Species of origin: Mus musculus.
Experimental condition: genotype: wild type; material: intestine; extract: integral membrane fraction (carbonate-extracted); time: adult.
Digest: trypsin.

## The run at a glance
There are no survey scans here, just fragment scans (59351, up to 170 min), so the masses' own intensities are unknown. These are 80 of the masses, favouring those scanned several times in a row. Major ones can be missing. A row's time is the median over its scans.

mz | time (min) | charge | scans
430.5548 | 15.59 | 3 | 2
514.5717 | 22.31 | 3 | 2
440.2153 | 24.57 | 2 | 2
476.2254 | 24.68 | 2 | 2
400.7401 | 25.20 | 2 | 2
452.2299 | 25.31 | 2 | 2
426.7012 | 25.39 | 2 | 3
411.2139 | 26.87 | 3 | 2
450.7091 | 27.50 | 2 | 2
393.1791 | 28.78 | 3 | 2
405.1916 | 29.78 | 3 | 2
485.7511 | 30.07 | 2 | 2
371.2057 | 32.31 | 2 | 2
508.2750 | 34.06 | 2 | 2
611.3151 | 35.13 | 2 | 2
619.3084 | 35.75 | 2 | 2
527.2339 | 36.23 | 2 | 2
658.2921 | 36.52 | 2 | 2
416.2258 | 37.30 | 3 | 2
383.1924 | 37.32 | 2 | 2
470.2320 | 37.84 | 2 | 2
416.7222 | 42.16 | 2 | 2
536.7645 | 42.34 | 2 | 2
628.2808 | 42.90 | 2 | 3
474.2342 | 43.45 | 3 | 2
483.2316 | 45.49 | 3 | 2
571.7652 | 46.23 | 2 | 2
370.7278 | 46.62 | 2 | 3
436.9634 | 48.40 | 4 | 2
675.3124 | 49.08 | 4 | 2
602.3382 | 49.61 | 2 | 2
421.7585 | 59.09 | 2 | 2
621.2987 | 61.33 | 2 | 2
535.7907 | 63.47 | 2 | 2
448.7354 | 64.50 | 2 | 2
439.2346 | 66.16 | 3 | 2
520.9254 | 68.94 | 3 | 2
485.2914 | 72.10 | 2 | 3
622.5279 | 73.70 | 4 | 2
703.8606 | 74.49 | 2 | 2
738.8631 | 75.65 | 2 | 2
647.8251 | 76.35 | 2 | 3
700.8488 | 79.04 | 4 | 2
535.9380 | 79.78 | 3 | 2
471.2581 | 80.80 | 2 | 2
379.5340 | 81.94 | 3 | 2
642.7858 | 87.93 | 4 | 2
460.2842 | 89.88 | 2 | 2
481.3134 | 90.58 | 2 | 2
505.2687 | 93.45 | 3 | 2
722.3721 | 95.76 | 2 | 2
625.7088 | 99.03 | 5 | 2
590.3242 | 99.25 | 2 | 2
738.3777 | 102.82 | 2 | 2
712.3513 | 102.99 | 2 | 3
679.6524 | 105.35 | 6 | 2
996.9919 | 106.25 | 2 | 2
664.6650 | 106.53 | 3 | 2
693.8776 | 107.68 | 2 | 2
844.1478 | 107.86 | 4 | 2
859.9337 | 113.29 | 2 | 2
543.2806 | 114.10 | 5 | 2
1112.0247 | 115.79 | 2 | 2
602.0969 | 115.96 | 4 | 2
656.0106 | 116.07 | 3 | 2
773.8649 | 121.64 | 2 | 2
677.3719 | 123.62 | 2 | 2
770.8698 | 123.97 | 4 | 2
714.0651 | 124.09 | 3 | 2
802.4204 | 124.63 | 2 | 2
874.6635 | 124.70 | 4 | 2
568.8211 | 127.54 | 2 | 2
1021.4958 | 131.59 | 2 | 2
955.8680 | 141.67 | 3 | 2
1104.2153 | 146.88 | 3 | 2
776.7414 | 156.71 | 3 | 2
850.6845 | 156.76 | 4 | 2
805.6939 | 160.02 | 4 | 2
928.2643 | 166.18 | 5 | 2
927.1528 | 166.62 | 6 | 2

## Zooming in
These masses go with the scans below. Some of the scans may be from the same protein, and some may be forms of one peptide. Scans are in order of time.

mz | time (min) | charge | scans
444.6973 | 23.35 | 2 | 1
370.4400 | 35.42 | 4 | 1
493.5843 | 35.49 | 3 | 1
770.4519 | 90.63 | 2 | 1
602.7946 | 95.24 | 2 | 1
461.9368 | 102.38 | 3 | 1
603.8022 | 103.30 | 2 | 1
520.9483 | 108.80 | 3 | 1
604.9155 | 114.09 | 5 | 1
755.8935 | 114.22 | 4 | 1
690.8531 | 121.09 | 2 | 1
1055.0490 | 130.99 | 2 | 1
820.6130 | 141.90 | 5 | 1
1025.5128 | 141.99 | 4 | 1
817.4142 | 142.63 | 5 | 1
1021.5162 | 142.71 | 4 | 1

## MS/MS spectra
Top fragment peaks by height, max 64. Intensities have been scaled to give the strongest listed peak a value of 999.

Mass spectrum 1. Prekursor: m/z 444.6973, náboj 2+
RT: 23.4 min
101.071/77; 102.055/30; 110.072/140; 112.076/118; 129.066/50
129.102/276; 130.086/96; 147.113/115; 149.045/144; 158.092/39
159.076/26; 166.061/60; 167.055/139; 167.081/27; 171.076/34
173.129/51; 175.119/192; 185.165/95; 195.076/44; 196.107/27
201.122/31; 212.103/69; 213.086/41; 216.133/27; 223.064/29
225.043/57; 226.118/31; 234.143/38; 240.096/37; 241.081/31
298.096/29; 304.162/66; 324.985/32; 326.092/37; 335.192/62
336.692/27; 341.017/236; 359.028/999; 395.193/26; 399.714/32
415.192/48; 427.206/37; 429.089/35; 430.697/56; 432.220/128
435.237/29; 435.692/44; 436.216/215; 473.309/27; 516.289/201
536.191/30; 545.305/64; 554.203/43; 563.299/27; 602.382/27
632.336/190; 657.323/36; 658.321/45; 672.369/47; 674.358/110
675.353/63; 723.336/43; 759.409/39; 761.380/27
Annotated peaks:
mz,ion
147.113,y1 +K
234.143,y2 +S
335.192,y3 +T
563.299,y5 +LD
723.336,y6 +C[+57.0215]
166.061,b1 +[+27.9949]-H
326.092,b2 +C[+57.0215]
554.203,b4 +LD
129.102,y1-H2O
130.086,y1-NH3
216.133,y2-H2O
536.191,b4-H2O
298.096,a2
435.692,p-H2O++
110.072,imm. H
First choice: [+27.9949]-HC[+57.0215]LDTSK (40%)

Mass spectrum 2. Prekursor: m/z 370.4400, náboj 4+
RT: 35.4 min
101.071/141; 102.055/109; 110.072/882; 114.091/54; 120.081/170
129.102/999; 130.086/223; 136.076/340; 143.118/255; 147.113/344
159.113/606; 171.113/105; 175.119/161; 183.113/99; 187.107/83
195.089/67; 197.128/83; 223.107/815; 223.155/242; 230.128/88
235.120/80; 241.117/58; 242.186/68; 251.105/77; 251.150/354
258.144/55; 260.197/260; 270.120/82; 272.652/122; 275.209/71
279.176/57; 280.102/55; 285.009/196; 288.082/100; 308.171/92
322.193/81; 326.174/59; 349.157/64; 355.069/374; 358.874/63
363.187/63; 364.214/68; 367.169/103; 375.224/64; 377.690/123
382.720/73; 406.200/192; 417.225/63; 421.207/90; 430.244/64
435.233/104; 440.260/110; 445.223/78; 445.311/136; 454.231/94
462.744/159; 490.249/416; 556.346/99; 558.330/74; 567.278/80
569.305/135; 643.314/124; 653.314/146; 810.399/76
Annotated peaks:
mz,ion
147.113,y1 +K
363.187,y3 +TD
567.278,y5 +GF
810.399,y7 +DK
454.231,y8++ +P
251.150,b2 +HL
435.233,b4 +PS
129.102,y1-H2O
130.086,y1-NH3
445.223,y8-H2O++
417.225,b4-H2O
326.174,b6-H2O++
223.155,a2
110.072,imm. H
120.081,imm. F
First choice: HLPSHPDKGFTDK (99%)

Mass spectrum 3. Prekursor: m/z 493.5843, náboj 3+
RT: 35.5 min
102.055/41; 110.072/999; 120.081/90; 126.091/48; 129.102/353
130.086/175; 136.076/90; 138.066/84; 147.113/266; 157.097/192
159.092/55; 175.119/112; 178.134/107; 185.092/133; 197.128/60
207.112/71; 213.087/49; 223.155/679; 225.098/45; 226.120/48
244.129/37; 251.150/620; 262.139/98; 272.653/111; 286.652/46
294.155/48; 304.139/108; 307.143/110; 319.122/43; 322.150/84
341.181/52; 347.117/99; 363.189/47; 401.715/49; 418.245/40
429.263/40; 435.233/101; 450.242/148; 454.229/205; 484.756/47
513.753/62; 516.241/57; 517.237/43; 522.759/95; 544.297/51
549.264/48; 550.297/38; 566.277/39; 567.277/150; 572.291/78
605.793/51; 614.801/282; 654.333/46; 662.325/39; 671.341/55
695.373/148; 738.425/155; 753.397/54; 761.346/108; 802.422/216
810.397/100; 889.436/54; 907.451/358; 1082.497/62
The same neutral mass as scan 2, at another charge and at about the same time. Recurring here: that scan's b2, b4, y1, y3, y5, y7 and y8++.
Annotated peaks:
mz,ion
147.113,y1 +K
262.139,y2 +D
363.189,y3 +T
567.277,y5 +GF
695.373,y6 +K
810.397,y7 +D
907.451,y8 +P
454.229,y8++
522.759,y9++ +H
566.277,y10++ +S
614.801,y11++ +P
671.341,y12++ +L
251.150,b2 +HL
435.233,b4 +PS
572.291,b5 +H
286.652,b5++
129.102,y1-H2O
130.086,y1-NH3
244.129,y2-H2O
549.264,y5-H2O
889.436,y8-H2O
513.753,y9-H2O++
605.793,y11-H2O++
223.155,a2
544.297,a5
157.097,internal PS-CO
185.092,internal PS
213.087,internal PD
225.098,internal SH
304.139,internal PSH-H2O
322.150,internal PSH
341.181,internal PDK
662.325,internal PSHPDK
110.072,imm. H
120.081,imm. F
First choice: HLPSHPDKGFTDK (99%)

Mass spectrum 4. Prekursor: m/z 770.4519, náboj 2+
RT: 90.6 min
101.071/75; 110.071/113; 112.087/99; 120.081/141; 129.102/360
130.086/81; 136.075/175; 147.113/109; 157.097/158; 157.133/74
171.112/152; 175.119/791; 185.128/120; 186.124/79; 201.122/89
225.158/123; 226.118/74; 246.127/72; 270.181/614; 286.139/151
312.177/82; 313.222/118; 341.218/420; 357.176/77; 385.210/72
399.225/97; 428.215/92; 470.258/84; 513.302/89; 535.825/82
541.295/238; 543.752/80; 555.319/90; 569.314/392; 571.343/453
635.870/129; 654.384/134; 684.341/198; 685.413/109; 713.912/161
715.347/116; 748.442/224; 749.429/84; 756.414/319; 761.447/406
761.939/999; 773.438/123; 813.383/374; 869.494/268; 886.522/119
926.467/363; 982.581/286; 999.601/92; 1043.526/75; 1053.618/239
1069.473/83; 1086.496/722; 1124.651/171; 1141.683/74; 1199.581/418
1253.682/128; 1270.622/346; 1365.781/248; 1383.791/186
Annotated peaks:
mz,ion
175.119,y1 +R
773.438,y6
886.522,y7 +I
999.601,y8 +L
535.825,y9++ +A
1141.683,y10 +A
571.343,y10++
635.870,y11++ +E
713.912,y13++ +GV
171.112,b2 +LG
270.181,b3 +V
399.225,b4 +E
470.258,b5 +A
541.295,b6 +A
654.384,b7 +L
1365.781,b13
756.414,y6-NH3
869.494,y7-NH3
982.581,y8-NH3
1053.618,y9-NH3
1124.651,y10-NH3
1253.682,y11-NH3
513.302,a6
761.447,p-H2O++
761.939,p-NH3++
129.102,internal GV-CO
157.097,internal GV
157.133,internal AL-CO
185.128,internal AL
341.218,internal LIN
357.176,internal GVEA
112.087,imm. R-NH3
First choice: LGVEAALINTNLRR (99%)
Further peaks fit a co-eluting peptide: LGDVISIQPC[+57.0215]PDVK (2+), giving y1 147.113, b3 286.139, b4 385.210, y6 715.347, y9 1043.526

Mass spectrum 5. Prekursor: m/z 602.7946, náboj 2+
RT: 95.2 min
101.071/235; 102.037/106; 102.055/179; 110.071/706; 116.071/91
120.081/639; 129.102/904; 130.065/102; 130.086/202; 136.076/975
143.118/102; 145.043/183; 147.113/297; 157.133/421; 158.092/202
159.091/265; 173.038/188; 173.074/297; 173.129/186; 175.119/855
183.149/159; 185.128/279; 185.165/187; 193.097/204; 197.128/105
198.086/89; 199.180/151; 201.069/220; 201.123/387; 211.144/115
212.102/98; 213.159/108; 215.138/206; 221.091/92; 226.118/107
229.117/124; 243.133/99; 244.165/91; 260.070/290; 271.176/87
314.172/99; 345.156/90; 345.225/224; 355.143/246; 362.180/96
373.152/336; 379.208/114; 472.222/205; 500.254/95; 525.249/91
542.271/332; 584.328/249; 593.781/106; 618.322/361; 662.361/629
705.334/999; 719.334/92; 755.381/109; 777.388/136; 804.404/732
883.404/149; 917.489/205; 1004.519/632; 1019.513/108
Annotated peaks: no assignments
First choice: not identified

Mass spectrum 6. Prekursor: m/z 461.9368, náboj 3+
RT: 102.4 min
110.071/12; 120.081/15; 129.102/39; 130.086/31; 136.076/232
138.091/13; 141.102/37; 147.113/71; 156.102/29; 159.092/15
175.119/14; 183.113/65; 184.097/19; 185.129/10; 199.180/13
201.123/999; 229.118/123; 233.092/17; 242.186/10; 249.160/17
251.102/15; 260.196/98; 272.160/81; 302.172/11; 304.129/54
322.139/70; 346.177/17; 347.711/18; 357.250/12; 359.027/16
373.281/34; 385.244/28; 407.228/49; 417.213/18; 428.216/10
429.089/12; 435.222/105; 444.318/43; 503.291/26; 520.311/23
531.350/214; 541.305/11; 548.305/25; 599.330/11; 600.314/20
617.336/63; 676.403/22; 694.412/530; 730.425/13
Compared with scan 4, this peptide measures about 156.10 Da lighter. The peaks in common include that scan's b6 and y1. Shifted by that mass: scan 4's y6 to 617.336 (y5 here), y7 to 730.425 (y6 here).
Annotated peaks:
mz,ion
175.119,y1 +R
503.291,y4 +TNL
617.336,y5 +N
730.425,y6 +I
541.305,b6
599.330,y5-H2O
600.314,y5-NH3
242.186,a3
First choice: LGVEAALINTNLR (90%); or NILREGQEAILK (10%)
Different peptides fit this precursor.
Further peaks fit a co-eluting peptide: DLYSALIK (2+), giving y1 147.113, b2 229.118, y2 260.196, y3 373.281, y4 444.318, y5 531.350, y6 694.412

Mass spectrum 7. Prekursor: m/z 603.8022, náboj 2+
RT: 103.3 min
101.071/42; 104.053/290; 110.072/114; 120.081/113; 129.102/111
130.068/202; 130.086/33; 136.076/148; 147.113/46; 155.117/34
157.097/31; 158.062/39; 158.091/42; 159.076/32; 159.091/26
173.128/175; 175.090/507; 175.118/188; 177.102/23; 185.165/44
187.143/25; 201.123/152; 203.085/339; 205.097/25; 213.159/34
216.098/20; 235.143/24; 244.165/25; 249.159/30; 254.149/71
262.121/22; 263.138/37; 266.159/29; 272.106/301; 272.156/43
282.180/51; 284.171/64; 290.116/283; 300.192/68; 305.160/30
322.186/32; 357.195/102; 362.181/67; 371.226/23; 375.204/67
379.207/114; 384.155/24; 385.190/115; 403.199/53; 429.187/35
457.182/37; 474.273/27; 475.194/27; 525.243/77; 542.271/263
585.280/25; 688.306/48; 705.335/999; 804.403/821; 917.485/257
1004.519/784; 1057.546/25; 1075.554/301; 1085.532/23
Annotated peaks:
mz,ion
175.118,y1 +R
322.186,y2 +F
379.207,y3 +G
542.271,y4 +Y
705.335,y5 +Y
804.403,y6 +V
917.485,y7 +L
1004.519,y8 +S
1075.554,y9 +A
203.085,b2 +MA
290.116,b3 +S
403.199,b4 +L
158.091,y1-NH3
305.160,y2-NH3
362.181,y3-NH3
525.243,y4-NH3
688.306,y5-NH3
1057.546,y9-H2O
272.106,b3-H2O
385.190,b4-H2O
175.090,a2
262.121,a3
375.204,a4
159.076,internal AS
173.128,internal SL-CO
177.102,internal GF-CO
185.165,internal LV-CO
201.123,internal SL
205.097,internal GF
213.159,internal LV
235.143,internal VY-CO
263.138,internal VY
282.180,internal SLV-H2O
300.192,internal SLV
371.226,internal ASLV
384.155,internal YYG
104.053,imm. M
120.081,imm. F
136.076,imm. Y
First choice: MASLVYYGFR (99%)

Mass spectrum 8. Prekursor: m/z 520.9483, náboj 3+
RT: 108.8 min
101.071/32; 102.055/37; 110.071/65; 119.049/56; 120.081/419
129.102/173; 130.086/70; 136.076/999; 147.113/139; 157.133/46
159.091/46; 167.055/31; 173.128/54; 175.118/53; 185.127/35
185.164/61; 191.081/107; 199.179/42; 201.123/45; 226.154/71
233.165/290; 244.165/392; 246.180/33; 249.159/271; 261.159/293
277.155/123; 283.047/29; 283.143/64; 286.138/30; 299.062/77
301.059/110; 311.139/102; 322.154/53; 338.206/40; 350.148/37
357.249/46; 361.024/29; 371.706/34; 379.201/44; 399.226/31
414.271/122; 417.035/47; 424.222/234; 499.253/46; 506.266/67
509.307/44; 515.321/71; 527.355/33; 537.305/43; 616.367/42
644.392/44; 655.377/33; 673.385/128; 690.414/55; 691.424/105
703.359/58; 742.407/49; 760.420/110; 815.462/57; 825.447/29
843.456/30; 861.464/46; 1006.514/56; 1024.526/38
Annotated peaks:
mz,ion
147.113,y1 +K
244.165,y2 +P
357.249,y3 +L
414.271,y4 +G
515.321,y5 +T
616.367,y6 +T
673.385,y7 +G
760.420,y8 +S
861.464,y9 +T
1024.526,y10 +Y
261.159,b2 +LF
424.222,b3 +Y
537.305,b4 +I
129.102,y1-H2O
130.086,y1-NH3
226.154,y2-H2O
249.159,y5-H2O++
655.377,y7-H2O
742.407,y8-H2O
371.706,y8-H2O++
843.456,y9-H2O
1006.514,y10-H2O
233.165,a2
509.307,a4
277.155,internal YI
283.143,internal FY-CO
311.139,internal FY
120.081,imm. F
136.076,imm. Y
First choice: LFYIYTSGTTGLPK (99%)

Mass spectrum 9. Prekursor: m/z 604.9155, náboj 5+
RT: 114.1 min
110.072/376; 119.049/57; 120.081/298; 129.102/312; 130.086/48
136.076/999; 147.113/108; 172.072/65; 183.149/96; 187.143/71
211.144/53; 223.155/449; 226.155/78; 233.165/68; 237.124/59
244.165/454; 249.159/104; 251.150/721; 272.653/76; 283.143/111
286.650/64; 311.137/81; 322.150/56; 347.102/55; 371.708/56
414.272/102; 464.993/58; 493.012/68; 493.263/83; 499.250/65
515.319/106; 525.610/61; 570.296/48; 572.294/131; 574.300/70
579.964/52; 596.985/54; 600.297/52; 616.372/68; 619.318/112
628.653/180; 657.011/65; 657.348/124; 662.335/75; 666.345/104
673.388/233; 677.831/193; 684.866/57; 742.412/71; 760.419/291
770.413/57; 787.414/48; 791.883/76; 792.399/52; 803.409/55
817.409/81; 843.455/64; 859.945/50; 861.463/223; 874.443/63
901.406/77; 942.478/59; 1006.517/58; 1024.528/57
Relative to scan 8, the neutral mass is about 1459.72 Da heavier. Recurring here: scan 8's y2, y4, y5, y6, y7, y8, y9 and y10.
Annotated peaks:
mz,ion
147.113,y1 +K
244.165,y2 +P
414.272,y4 +GL
515.319,y5 +T
616.372,y6 +T
673.388,y7 +G
760.419,y8 +S
861.463,y9 +T
1024.528,y10 +Y
251.150,b2 +HL
572.294,b5 +PSH
286.650,b5++
787.414,b14++
574.300,b15+++ +F
942.478,b16++ +Y
628.653,b16+++
666.345,b17+++ +I
129.102,y1-H2O
130.086,y1-NH3
226.155,y2-H2O
249.159,y5-H2O++
742.412,y8-H2O
371.708,y8-H2O++
843.455,y9-H2O
1006.517,y10-H2O
600.297,b11-H2O++
223.155,a2
183.149,internal LP-CO
211.144,internal LP
283.143,internal FY-CO
311.137,internal FY
322.150,internal PSH
110.072,imm. H
120.081,imm. F
136.076,imm. Y
First choice: HLPSHPDKGFTDKLFYIYTSGTTGLPK (99%)

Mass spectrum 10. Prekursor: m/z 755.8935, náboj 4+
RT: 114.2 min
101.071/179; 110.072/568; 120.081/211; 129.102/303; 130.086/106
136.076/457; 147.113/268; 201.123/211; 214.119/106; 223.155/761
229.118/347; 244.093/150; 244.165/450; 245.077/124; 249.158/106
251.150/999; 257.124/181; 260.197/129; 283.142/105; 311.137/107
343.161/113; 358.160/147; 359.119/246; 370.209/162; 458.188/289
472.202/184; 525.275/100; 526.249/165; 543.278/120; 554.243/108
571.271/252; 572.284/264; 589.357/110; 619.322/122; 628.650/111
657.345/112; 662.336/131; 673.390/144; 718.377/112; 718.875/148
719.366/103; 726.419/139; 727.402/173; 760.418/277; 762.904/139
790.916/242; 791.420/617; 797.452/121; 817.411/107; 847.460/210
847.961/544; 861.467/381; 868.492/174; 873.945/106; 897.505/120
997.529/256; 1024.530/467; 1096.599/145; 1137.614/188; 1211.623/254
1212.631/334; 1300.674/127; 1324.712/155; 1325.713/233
The same neutral mass as scan 9, at another charge and at about the same time. Recurring here: that scan's b2, b16+++, y1, y2, y7, y8, y9 and y10.
Annotated peaks:
mz,ion
147.113,y1 +K
244.165,y2 +P
673.390,y7
760.418,y8 +S
861.467,y9 +T
1024.530,y10 +Y
1137.614,y11 +I
1300.674,y12 +Y
251.150,b2 +HL
525.275,b14+++
628.650,b16+++ +FY
129.102,y1-H2O
130.086,y1-NH3
249.158,y5-H2O++
223.155,a2
283.142,internal FY-CO
311.137,internal FY
110.072,imm. H
120.081,imm. F
136.076,imm. Y
First choice: HLPSHPDKGFTDKLFYIYTSGTTGLPK (90%)

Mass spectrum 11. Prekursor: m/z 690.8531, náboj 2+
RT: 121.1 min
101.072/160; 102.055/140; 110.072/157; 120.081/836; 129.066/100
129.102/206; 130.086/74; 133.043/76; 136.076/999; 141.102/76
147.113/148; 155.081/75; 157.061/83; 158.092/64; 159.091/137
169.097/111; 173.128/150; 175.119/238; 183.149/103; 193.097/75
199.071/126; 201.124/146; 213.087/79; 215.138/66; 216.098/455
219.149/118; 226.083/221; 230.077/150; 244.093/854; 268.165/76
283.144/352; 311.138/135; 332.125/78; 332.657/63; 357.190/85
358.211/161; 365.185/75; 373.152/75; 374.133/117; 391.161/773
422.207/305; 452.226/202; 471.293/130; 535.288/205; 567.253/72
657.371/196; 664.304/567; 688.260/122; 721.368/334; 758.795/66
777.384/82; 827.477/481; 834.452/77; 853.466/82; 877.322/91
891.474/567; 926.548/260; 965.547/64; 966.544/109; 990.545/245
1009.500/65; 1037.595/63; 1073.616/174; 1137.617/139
Annotated peaks:
mz,ion
147.113,y1 +K
365.185,y3 +M[+15.9949]A
422.207,y4 +G
535.288,y5 +L
721.368,y6 +W
834.452,y7 +L
891.474,y8 +G
990.545,y9 +V
1137.617,y10 +F
244.093,b2 +NE
391.161,b3 +F
129.102,y1-H2O
130.086,y1-NH3
201.124,y2-NH3
471.293,y5-CH4SO
657.371,y6-CH4SO
827.477,y8-CH4SO
926.548,y9-CH4SO
1073.616,y10-CH4SO
226.083,b2-H2O
373.152,b3-H2O
374.133,b3-NH3
216.098,a2
357.190,internal GLW
102.055,imm. E
120.081,imm. F
159.091,imm. W
First choice: NEFVGLWLGM[+15.9949]AK (99%)

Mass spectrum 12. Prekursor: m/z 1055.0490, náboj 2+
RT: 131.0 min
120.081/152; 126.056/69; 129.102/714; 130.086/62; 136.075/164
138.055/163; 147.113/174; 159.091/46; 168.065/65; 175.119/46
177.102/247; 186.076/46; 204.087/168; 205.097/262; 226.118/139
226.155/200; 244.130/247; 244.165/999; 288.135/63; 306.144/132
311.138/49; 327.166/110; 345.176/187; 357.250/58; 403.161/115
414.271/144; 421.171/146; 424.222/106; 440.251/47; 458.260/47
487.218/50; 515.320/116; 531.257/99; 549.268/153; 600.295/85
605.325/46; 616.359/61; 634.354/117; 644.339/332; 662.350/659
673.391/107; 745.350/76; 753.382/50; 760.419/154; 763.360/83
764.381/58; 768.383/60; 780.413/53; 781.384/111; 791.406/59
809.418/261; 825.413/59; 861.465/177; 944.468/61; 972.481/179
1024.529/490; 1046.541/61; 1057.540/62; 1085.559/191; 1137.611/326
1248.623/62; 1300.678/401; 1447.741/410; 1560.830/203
Relative to scan 8, this peptide measures about 548.26 Da heavier. Recurring here: that scan's y2, y3, y4, y5, y7, y8, y9 and y10. Shifted by that mass: scan 8's b2 to 809.418 (b7 here), b3 to 972.481 (b8 here), b4 to 1085.559 (b9 here).
Annotated peaks:
mz,ion
147.113,y1 +K
244.165,y2 +P
357.250,y3 +L
414.271,y4 +G
515.320,y5 +T
673.391,y7 +GT
760.419,y8 +S
861.465,y9 +T
1024.529,y10 +Y
1137.611,y11 +I
1300.678,y12 +Y
1447.741,y13 +F
1560.830,y14 +L
205.097,b2 +GF
306.144,b3 +T
421.171,b4 +D
549.268,b5 +K
662.350,b6 +L
809.418,b7 +F
972.481,b8 +Y
1085.559,b9 +I
1248.623,b10 +Y
129.102,y1-H2O
130.086,y1-NH3
226.155,y2-H2O
288.135,b3-H2O
403.161,b4-H2O
531.257,b5-H2O
644.339,b6-H2O
791.406,b7-H2O
177.102,a2
634.354,a6
1046.541,p-NH3++
244.130,internal DK
311.138,internal FY
327.166,internal TDK-H2O
345.176,internal TDK
424.222,internal LFY
458.260,internal TDKL
120.081,imm. F
136.075,imm. Y
First choice: GFTDKLFYIYTSGTTGLPK (99%)

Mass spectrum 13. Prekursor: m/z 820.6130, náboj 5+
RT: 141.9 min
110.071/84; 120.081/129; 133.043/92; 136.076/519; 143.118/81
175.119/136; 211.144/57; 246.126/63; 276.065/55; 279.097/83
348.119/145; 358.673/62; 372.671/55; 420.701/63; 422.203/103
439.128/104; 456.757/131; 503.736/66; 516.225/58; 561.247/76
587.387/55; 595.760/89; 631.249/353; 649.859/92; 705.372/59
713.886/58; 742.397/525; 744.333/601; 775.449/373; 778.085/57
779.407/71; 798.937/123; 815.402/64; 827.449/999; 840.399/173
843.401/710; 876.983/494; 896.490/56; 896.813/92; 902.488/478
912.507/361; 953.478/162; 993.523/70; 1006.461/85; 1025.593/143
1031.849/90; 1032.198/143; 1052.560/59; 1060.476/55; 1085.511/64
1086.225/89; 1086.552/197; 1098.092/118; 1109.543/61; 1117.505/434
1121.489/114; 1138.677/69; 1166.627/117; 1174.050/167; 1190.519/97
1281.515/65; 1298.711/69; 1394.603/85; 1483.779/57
Annotated peaks:
mz,ion
175.119,y1 +R
587.387,y5
775.449,y7 +GM
912.507,y8 +H
456.757,y8++
1025.593,y9 +L
1138.677,y10 +L
1298.711,y11 +C[+57.0215]
649.859,y11++
713.886,y12++ +Q
1483.779,y13 +G
742.397,y13++
798.937,y14++ +I
827.449,y15++ +G
876.983,y16++ +V
1098.092,y21++
1166.627,y22++ +H
778.085,y22+++
902.488,y25+++ +PLY
993.523,y27+++ +C[+57.0215]L
1086.225,y29+++ +YD
516.225,b4
631.249,b5 +D
744.333,b6 +I
372.671,b6++
843.401,b7 +V
422.203,b7++
1006.461,b8 +Y
503.736,b8++
1121.489,b9 +D
561.247,b9++
1281.515,b10 +C[+57.0215]
1394.603,b11 +L
1060.476,b18++
1117.505,b19++ +N
1174.050,b20++ +I
705.372,y12-NH3++
779.407,b7-CH4SO
815.402,a7
211.144,internal LP
276.065,internal DC[+57.0215]
279.097,internal YD
439.128,internal YDC[+57.0215]
110.071,imm. H
133.043,imm. C(cam)
136.076,imm. Y
1086.552,y29+++ iso1
First choice: M[+15.9949]RPDDIVYDC[+57.0215]LPLYHSAGNIVGIGQC[+57.0215]LLHGMTVVIR (99%)

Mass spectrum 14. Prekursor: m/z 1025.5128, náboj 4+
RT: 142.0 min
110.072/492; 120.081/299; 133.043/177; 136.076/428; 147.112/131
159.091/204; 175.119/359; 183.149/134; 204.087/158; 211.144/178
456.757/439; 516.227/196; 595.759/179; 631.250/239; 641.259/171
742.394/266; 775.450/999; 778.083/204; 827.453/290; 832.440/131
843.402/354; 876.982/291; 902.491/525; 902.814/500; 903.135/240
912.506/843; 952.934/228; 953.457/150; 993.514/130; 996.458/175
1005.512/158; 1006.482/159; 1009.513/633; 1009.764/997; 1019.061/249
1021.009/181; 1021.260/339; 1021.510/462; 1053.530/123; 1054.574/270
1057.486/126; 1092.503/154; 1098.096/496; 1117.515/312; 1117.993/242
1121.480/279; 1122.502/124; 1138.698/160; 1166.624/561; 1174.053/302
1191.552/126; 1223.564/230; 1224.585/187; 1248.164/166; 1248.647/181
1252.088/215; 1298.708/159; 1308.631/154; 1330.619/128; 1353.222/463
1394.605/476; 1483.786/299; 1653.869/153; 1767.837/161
Same neutral mass as scan 13, at another charge and at about the same time. The peaks in common include that scan's y13++, y15++, y16++, y21++, y22++, y22+++, y25+++ and y27+++.
Annotated peaks:
mz,ion
175.119,y1 +R
775.450,y7
912.506,y8 +H
456.757,y8++
1298.708,y11 +C[+57.0215]LL
1483.786,y13 +GQ
742.394,y13++
1653.869,y15 +GI
827.453,y15++
876.982,y16++ +V
1019.061,y19++ +GNI
1054.574,y20++ +A
1098.096,y21++ +S
1166.624,y22++ +H
778.083,y22+++
1248.164,y23++ +Y
832.440,y23+++
1353.222,y25++ +PL
902.491,y25+++
993.514,y27+++ +C[+57.0215]L
516.227,b4
631.250,b5 +D
843.402,b7 +IV
1006.482,b8 +Y
1121.480,b9 +D
641.259,b10++ +C[+57.0215]
1394.605,b11 +L
1767.837,b14 +PLY
952.934,b15++ +H
996.458,b16++ +S
1117.515,b19++ +AGN
1174.053,b20++ +I
1223.564,b21++ +V
1252.088,b22++ +G
1308.631,b23++ +I
1009.513,p-CH4SO++++
1021.009,p-H2O++++
1021.260,p-NH3++++
183.149,internal LP-CO
211.144,internal LP
110.072,imm. H
133.043,imm. C(cam)
136.076,imm. Y
1009.764,p-CH4SO++++ iso1
1021.510,p-NH3++++ iso1
First choice: M[+15.9949]RPDDIVYDC[+57.0215]LPLYHSAGNIVGIGQC[+57.0215]LLHGMTVVIR (99%)

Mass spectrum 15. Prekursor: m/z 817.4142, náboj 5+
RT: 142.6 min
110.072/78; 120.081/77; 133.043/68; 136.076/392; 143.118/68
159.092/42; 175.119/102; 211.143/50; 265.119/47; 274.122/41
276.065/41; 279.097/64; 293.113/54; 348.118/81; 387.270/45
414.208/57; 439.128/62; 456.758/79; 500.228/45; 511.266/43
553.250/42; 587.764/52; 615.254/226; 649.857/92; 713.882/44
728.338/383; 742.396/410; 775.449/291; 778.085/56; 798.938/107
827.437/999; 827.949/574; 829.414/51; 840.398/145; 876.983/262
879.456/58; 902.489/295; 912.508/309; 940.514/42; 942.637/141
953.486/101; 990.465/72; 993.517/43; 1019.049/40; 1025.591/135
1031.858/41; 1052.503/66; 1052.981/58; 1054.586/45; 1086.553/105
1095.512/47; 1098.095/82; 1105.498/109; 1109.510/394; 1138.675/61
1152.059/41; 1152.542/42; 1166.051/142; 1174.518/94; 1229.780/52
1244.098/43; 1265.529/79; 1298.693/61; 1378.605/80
Against scan 14, this peptide measures about 15.99 Da lighter. Recurring here: scan 14's y15++, y16++, y19++, y20++, y21++, y22+++, y25+++ and y27+++. Shifted by that mass, divided by the ion's charge: that scan's b4 to 500.228, b5 to 615.254, b9 to 1105.498, b11 to 1378.605, b19++ to 1109.510.
Annotated peaks:
mz,ion
175.119,y1 +R
387.270,y3 +VI
775.449,y7
912.508,y8 +H
456.758,y8++
1025.591,y9 +L
1138.675,y10 +L
1298.693,y11 +C[+57.0215]
649.857,y11++
713.882,y12++ +Q
742.396,y13++ +G
798.938,y14++ +I
827.437,y15++ +G
876.983,y16++ +V
1019.049,y19++ +GNI
1054.586,y20++ +A
1098.095,y21++ +S
778.085,y22+++ +H
902.489,y25+++ +PLY
993.517,y27+++ +C[+57.0215]L
1031.858,y28+++ +D
500.228,b4
615.254,b5 +D
728.338,b6 +I
414.208,b7++ +V
990.465,b8 +Y
1105.498,b9 +D
553.250,b9++
1265.529,b10 +C[+57.0215]
1378.605,b11 +L
1109.510,b19++
1166.051,b20++ +I
1244.098,b22++ +VG
211.143,internal LP
274.122,internal C[+57.0215]L
276.065,internal DC[+57.0215]
279.097,internal YD
439.128,internal YDC[+57.0215]
511.266,internal PLYH
110.072,imm. H
133.043,imm. C(cam)
136.076,imm. Y
First choice: MRPDDIVYDC[+57.0215]LPLYHSAGNIVGIGQC[+57.0215]LLHGMTVVIR (99%)

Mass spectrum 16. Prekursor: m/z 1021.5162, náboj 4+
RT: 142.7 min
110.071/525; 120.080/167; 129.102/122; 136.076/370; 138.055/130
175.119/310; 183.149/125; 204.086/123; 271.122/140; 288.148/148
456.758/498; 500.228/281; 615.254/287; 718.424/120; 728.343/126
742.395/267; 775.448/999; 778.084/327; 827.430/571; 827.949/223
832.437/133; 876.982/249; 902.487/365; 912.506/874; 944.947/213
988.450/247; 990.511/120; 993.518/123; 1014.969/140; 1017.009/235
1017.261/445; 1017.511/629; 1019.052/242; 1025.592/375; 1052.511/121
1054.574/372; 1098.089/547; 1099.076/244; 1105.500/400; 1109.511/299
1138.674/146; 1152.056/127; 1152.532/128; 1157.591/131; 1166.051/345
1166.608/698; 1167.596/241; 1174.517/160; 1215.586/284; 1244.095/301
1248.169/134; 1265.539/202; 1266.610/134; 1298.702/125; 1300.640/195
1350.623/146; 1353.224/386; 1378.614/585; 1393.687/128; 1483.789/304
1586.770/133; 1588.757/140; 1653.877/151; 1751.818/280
The same neutral mass as scan 15, at another charge and at about the same time. Shared peaks include that scan's y13++, y16++, y19++, y20++, y21++, y22+++, y25+++ and y27+++.
Annotated peaks:
mz,ion
175.119,y1 +R
718.424,y6
775.448,y7 +G
912.506,y8 +H
456.758,y8++
1025.592,y9 +L
1138.674,y10 +L
1298.702,y11 +C[+57.0215]
1483.789,y13 +GQ
742.395,y13++
1653.877,y15 +GI
876.982,y16++ +V
1019.052,y19++ +GNI
1054.574,y20++ +A
1098.089,y21++ +S
1166.608,y22++ +H
778.084,y22+++
1248.169,y23++ +Y
832.437,y23+++
1353.224,y25++ +PL
902.487,y25+++
993.518,y27+++ +C[+57.0215]L
288.148,b2 +MR
500.228,b4 +PD
615.254,b5 +D
728.343,b6 +I
1105.500,b9 +VYD
1265.539,b10 +C[+57.0215]
1378.614,b11 +L
1588.757,b13 +PL
1751.818,b14 +Y
944.947,b15++ +H
988.450,b16++ +S
1109.511,b19++ +AGN
1166.051,b20++ +I
1215.586,b21++ +V
1244.095,b22++ +G
1300.640,b23++ +I
271.122,b2-NH3
1014.969,b17-H2O++
1350.623,a11
1017.009,p-H2O++++
1017.261,p-NH3++++
110.071,imm. H
136.076,imm. Y
1017.511,p-NH3++++ iso1
First choice: MRPDDIVYDC[+57.0215]LPLYHSAGNIVGIGQC[+57.0215]LLHGMTVVIR (99%)

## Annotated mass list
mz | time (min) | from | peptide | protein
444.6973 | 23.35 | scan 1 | [+27.9949]-HC[+57.0215]LDTSK (only a guess) | Slc27a4, if the peptide is right
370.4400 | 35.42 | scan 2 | HLPSHPDKGFTDK | Slc27a4
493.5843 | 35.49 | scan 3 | HLPSHPDKGFTDK | Slc27a4
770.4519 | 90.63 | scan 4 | LGVEAALINTNLRR | Slc27a4
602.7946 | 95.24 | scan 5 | unlabelled | -
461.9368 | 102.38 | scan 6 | LGVEAALINTNLR | Slc27a4
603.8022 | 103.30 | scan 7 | MASLVYYGFR | Slc27a4
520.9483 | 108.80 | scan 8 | LFYIYTSGTTGLPK | Slc27a4 (or a close relative)
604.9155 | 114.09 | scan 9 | HLPSHPDKGFTDKLFYIYTSGTTGLPK | Slc27a4
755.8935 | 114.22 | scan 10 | HLPSHPDKGFTDKLFYIYTSGTTGLPK | Slc27a4
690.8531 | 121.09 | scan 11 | NEFVGLWLGM[+15.9949]AK | Slc27a4
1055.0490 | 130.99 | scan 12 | GFTDKLFYIYTSGTTGLPK | Slc27a4
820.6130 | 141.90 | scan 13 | M[+15.9949]RPDDIVYDC[+57.0215]LPLYHSAGNIVGIGQC[+57.0215]LLHGMTVVIR | Slc27a4
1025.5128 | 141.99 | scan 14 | M[+15.9949]RPDDIVYDC[+57.0215]LPLYHSAGNIVGIGQC[+57.0215]LLHGMTVVIR | Slc27a4
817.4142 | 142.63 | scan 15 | MRPDDIVYDC[+57.0215]LPLYHSAGNIVGIGQC[+57.0215]LLHGMTVVIR | Slc27a4
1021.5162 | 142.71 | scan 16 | MRPDDIVYDC[+57.0215]LPLYHSAGNIVGIGQC[+57.0215]LLHGMTVVIR | Slc27a4

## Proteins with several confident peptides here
- Scans 2, 3, 4, 6, 7, 8, 9, 10, 11, 12, 13, 14, 15 and 16: 9 peptides of Long-chain fatty acid transport protein 4 (Slc27a4, Q91VE0). These scans cover residues 137-162, 228-254 and 266-311 of its 643 residues. 1 of the peptides could also come from a close relative. Scan 1 may belong here too.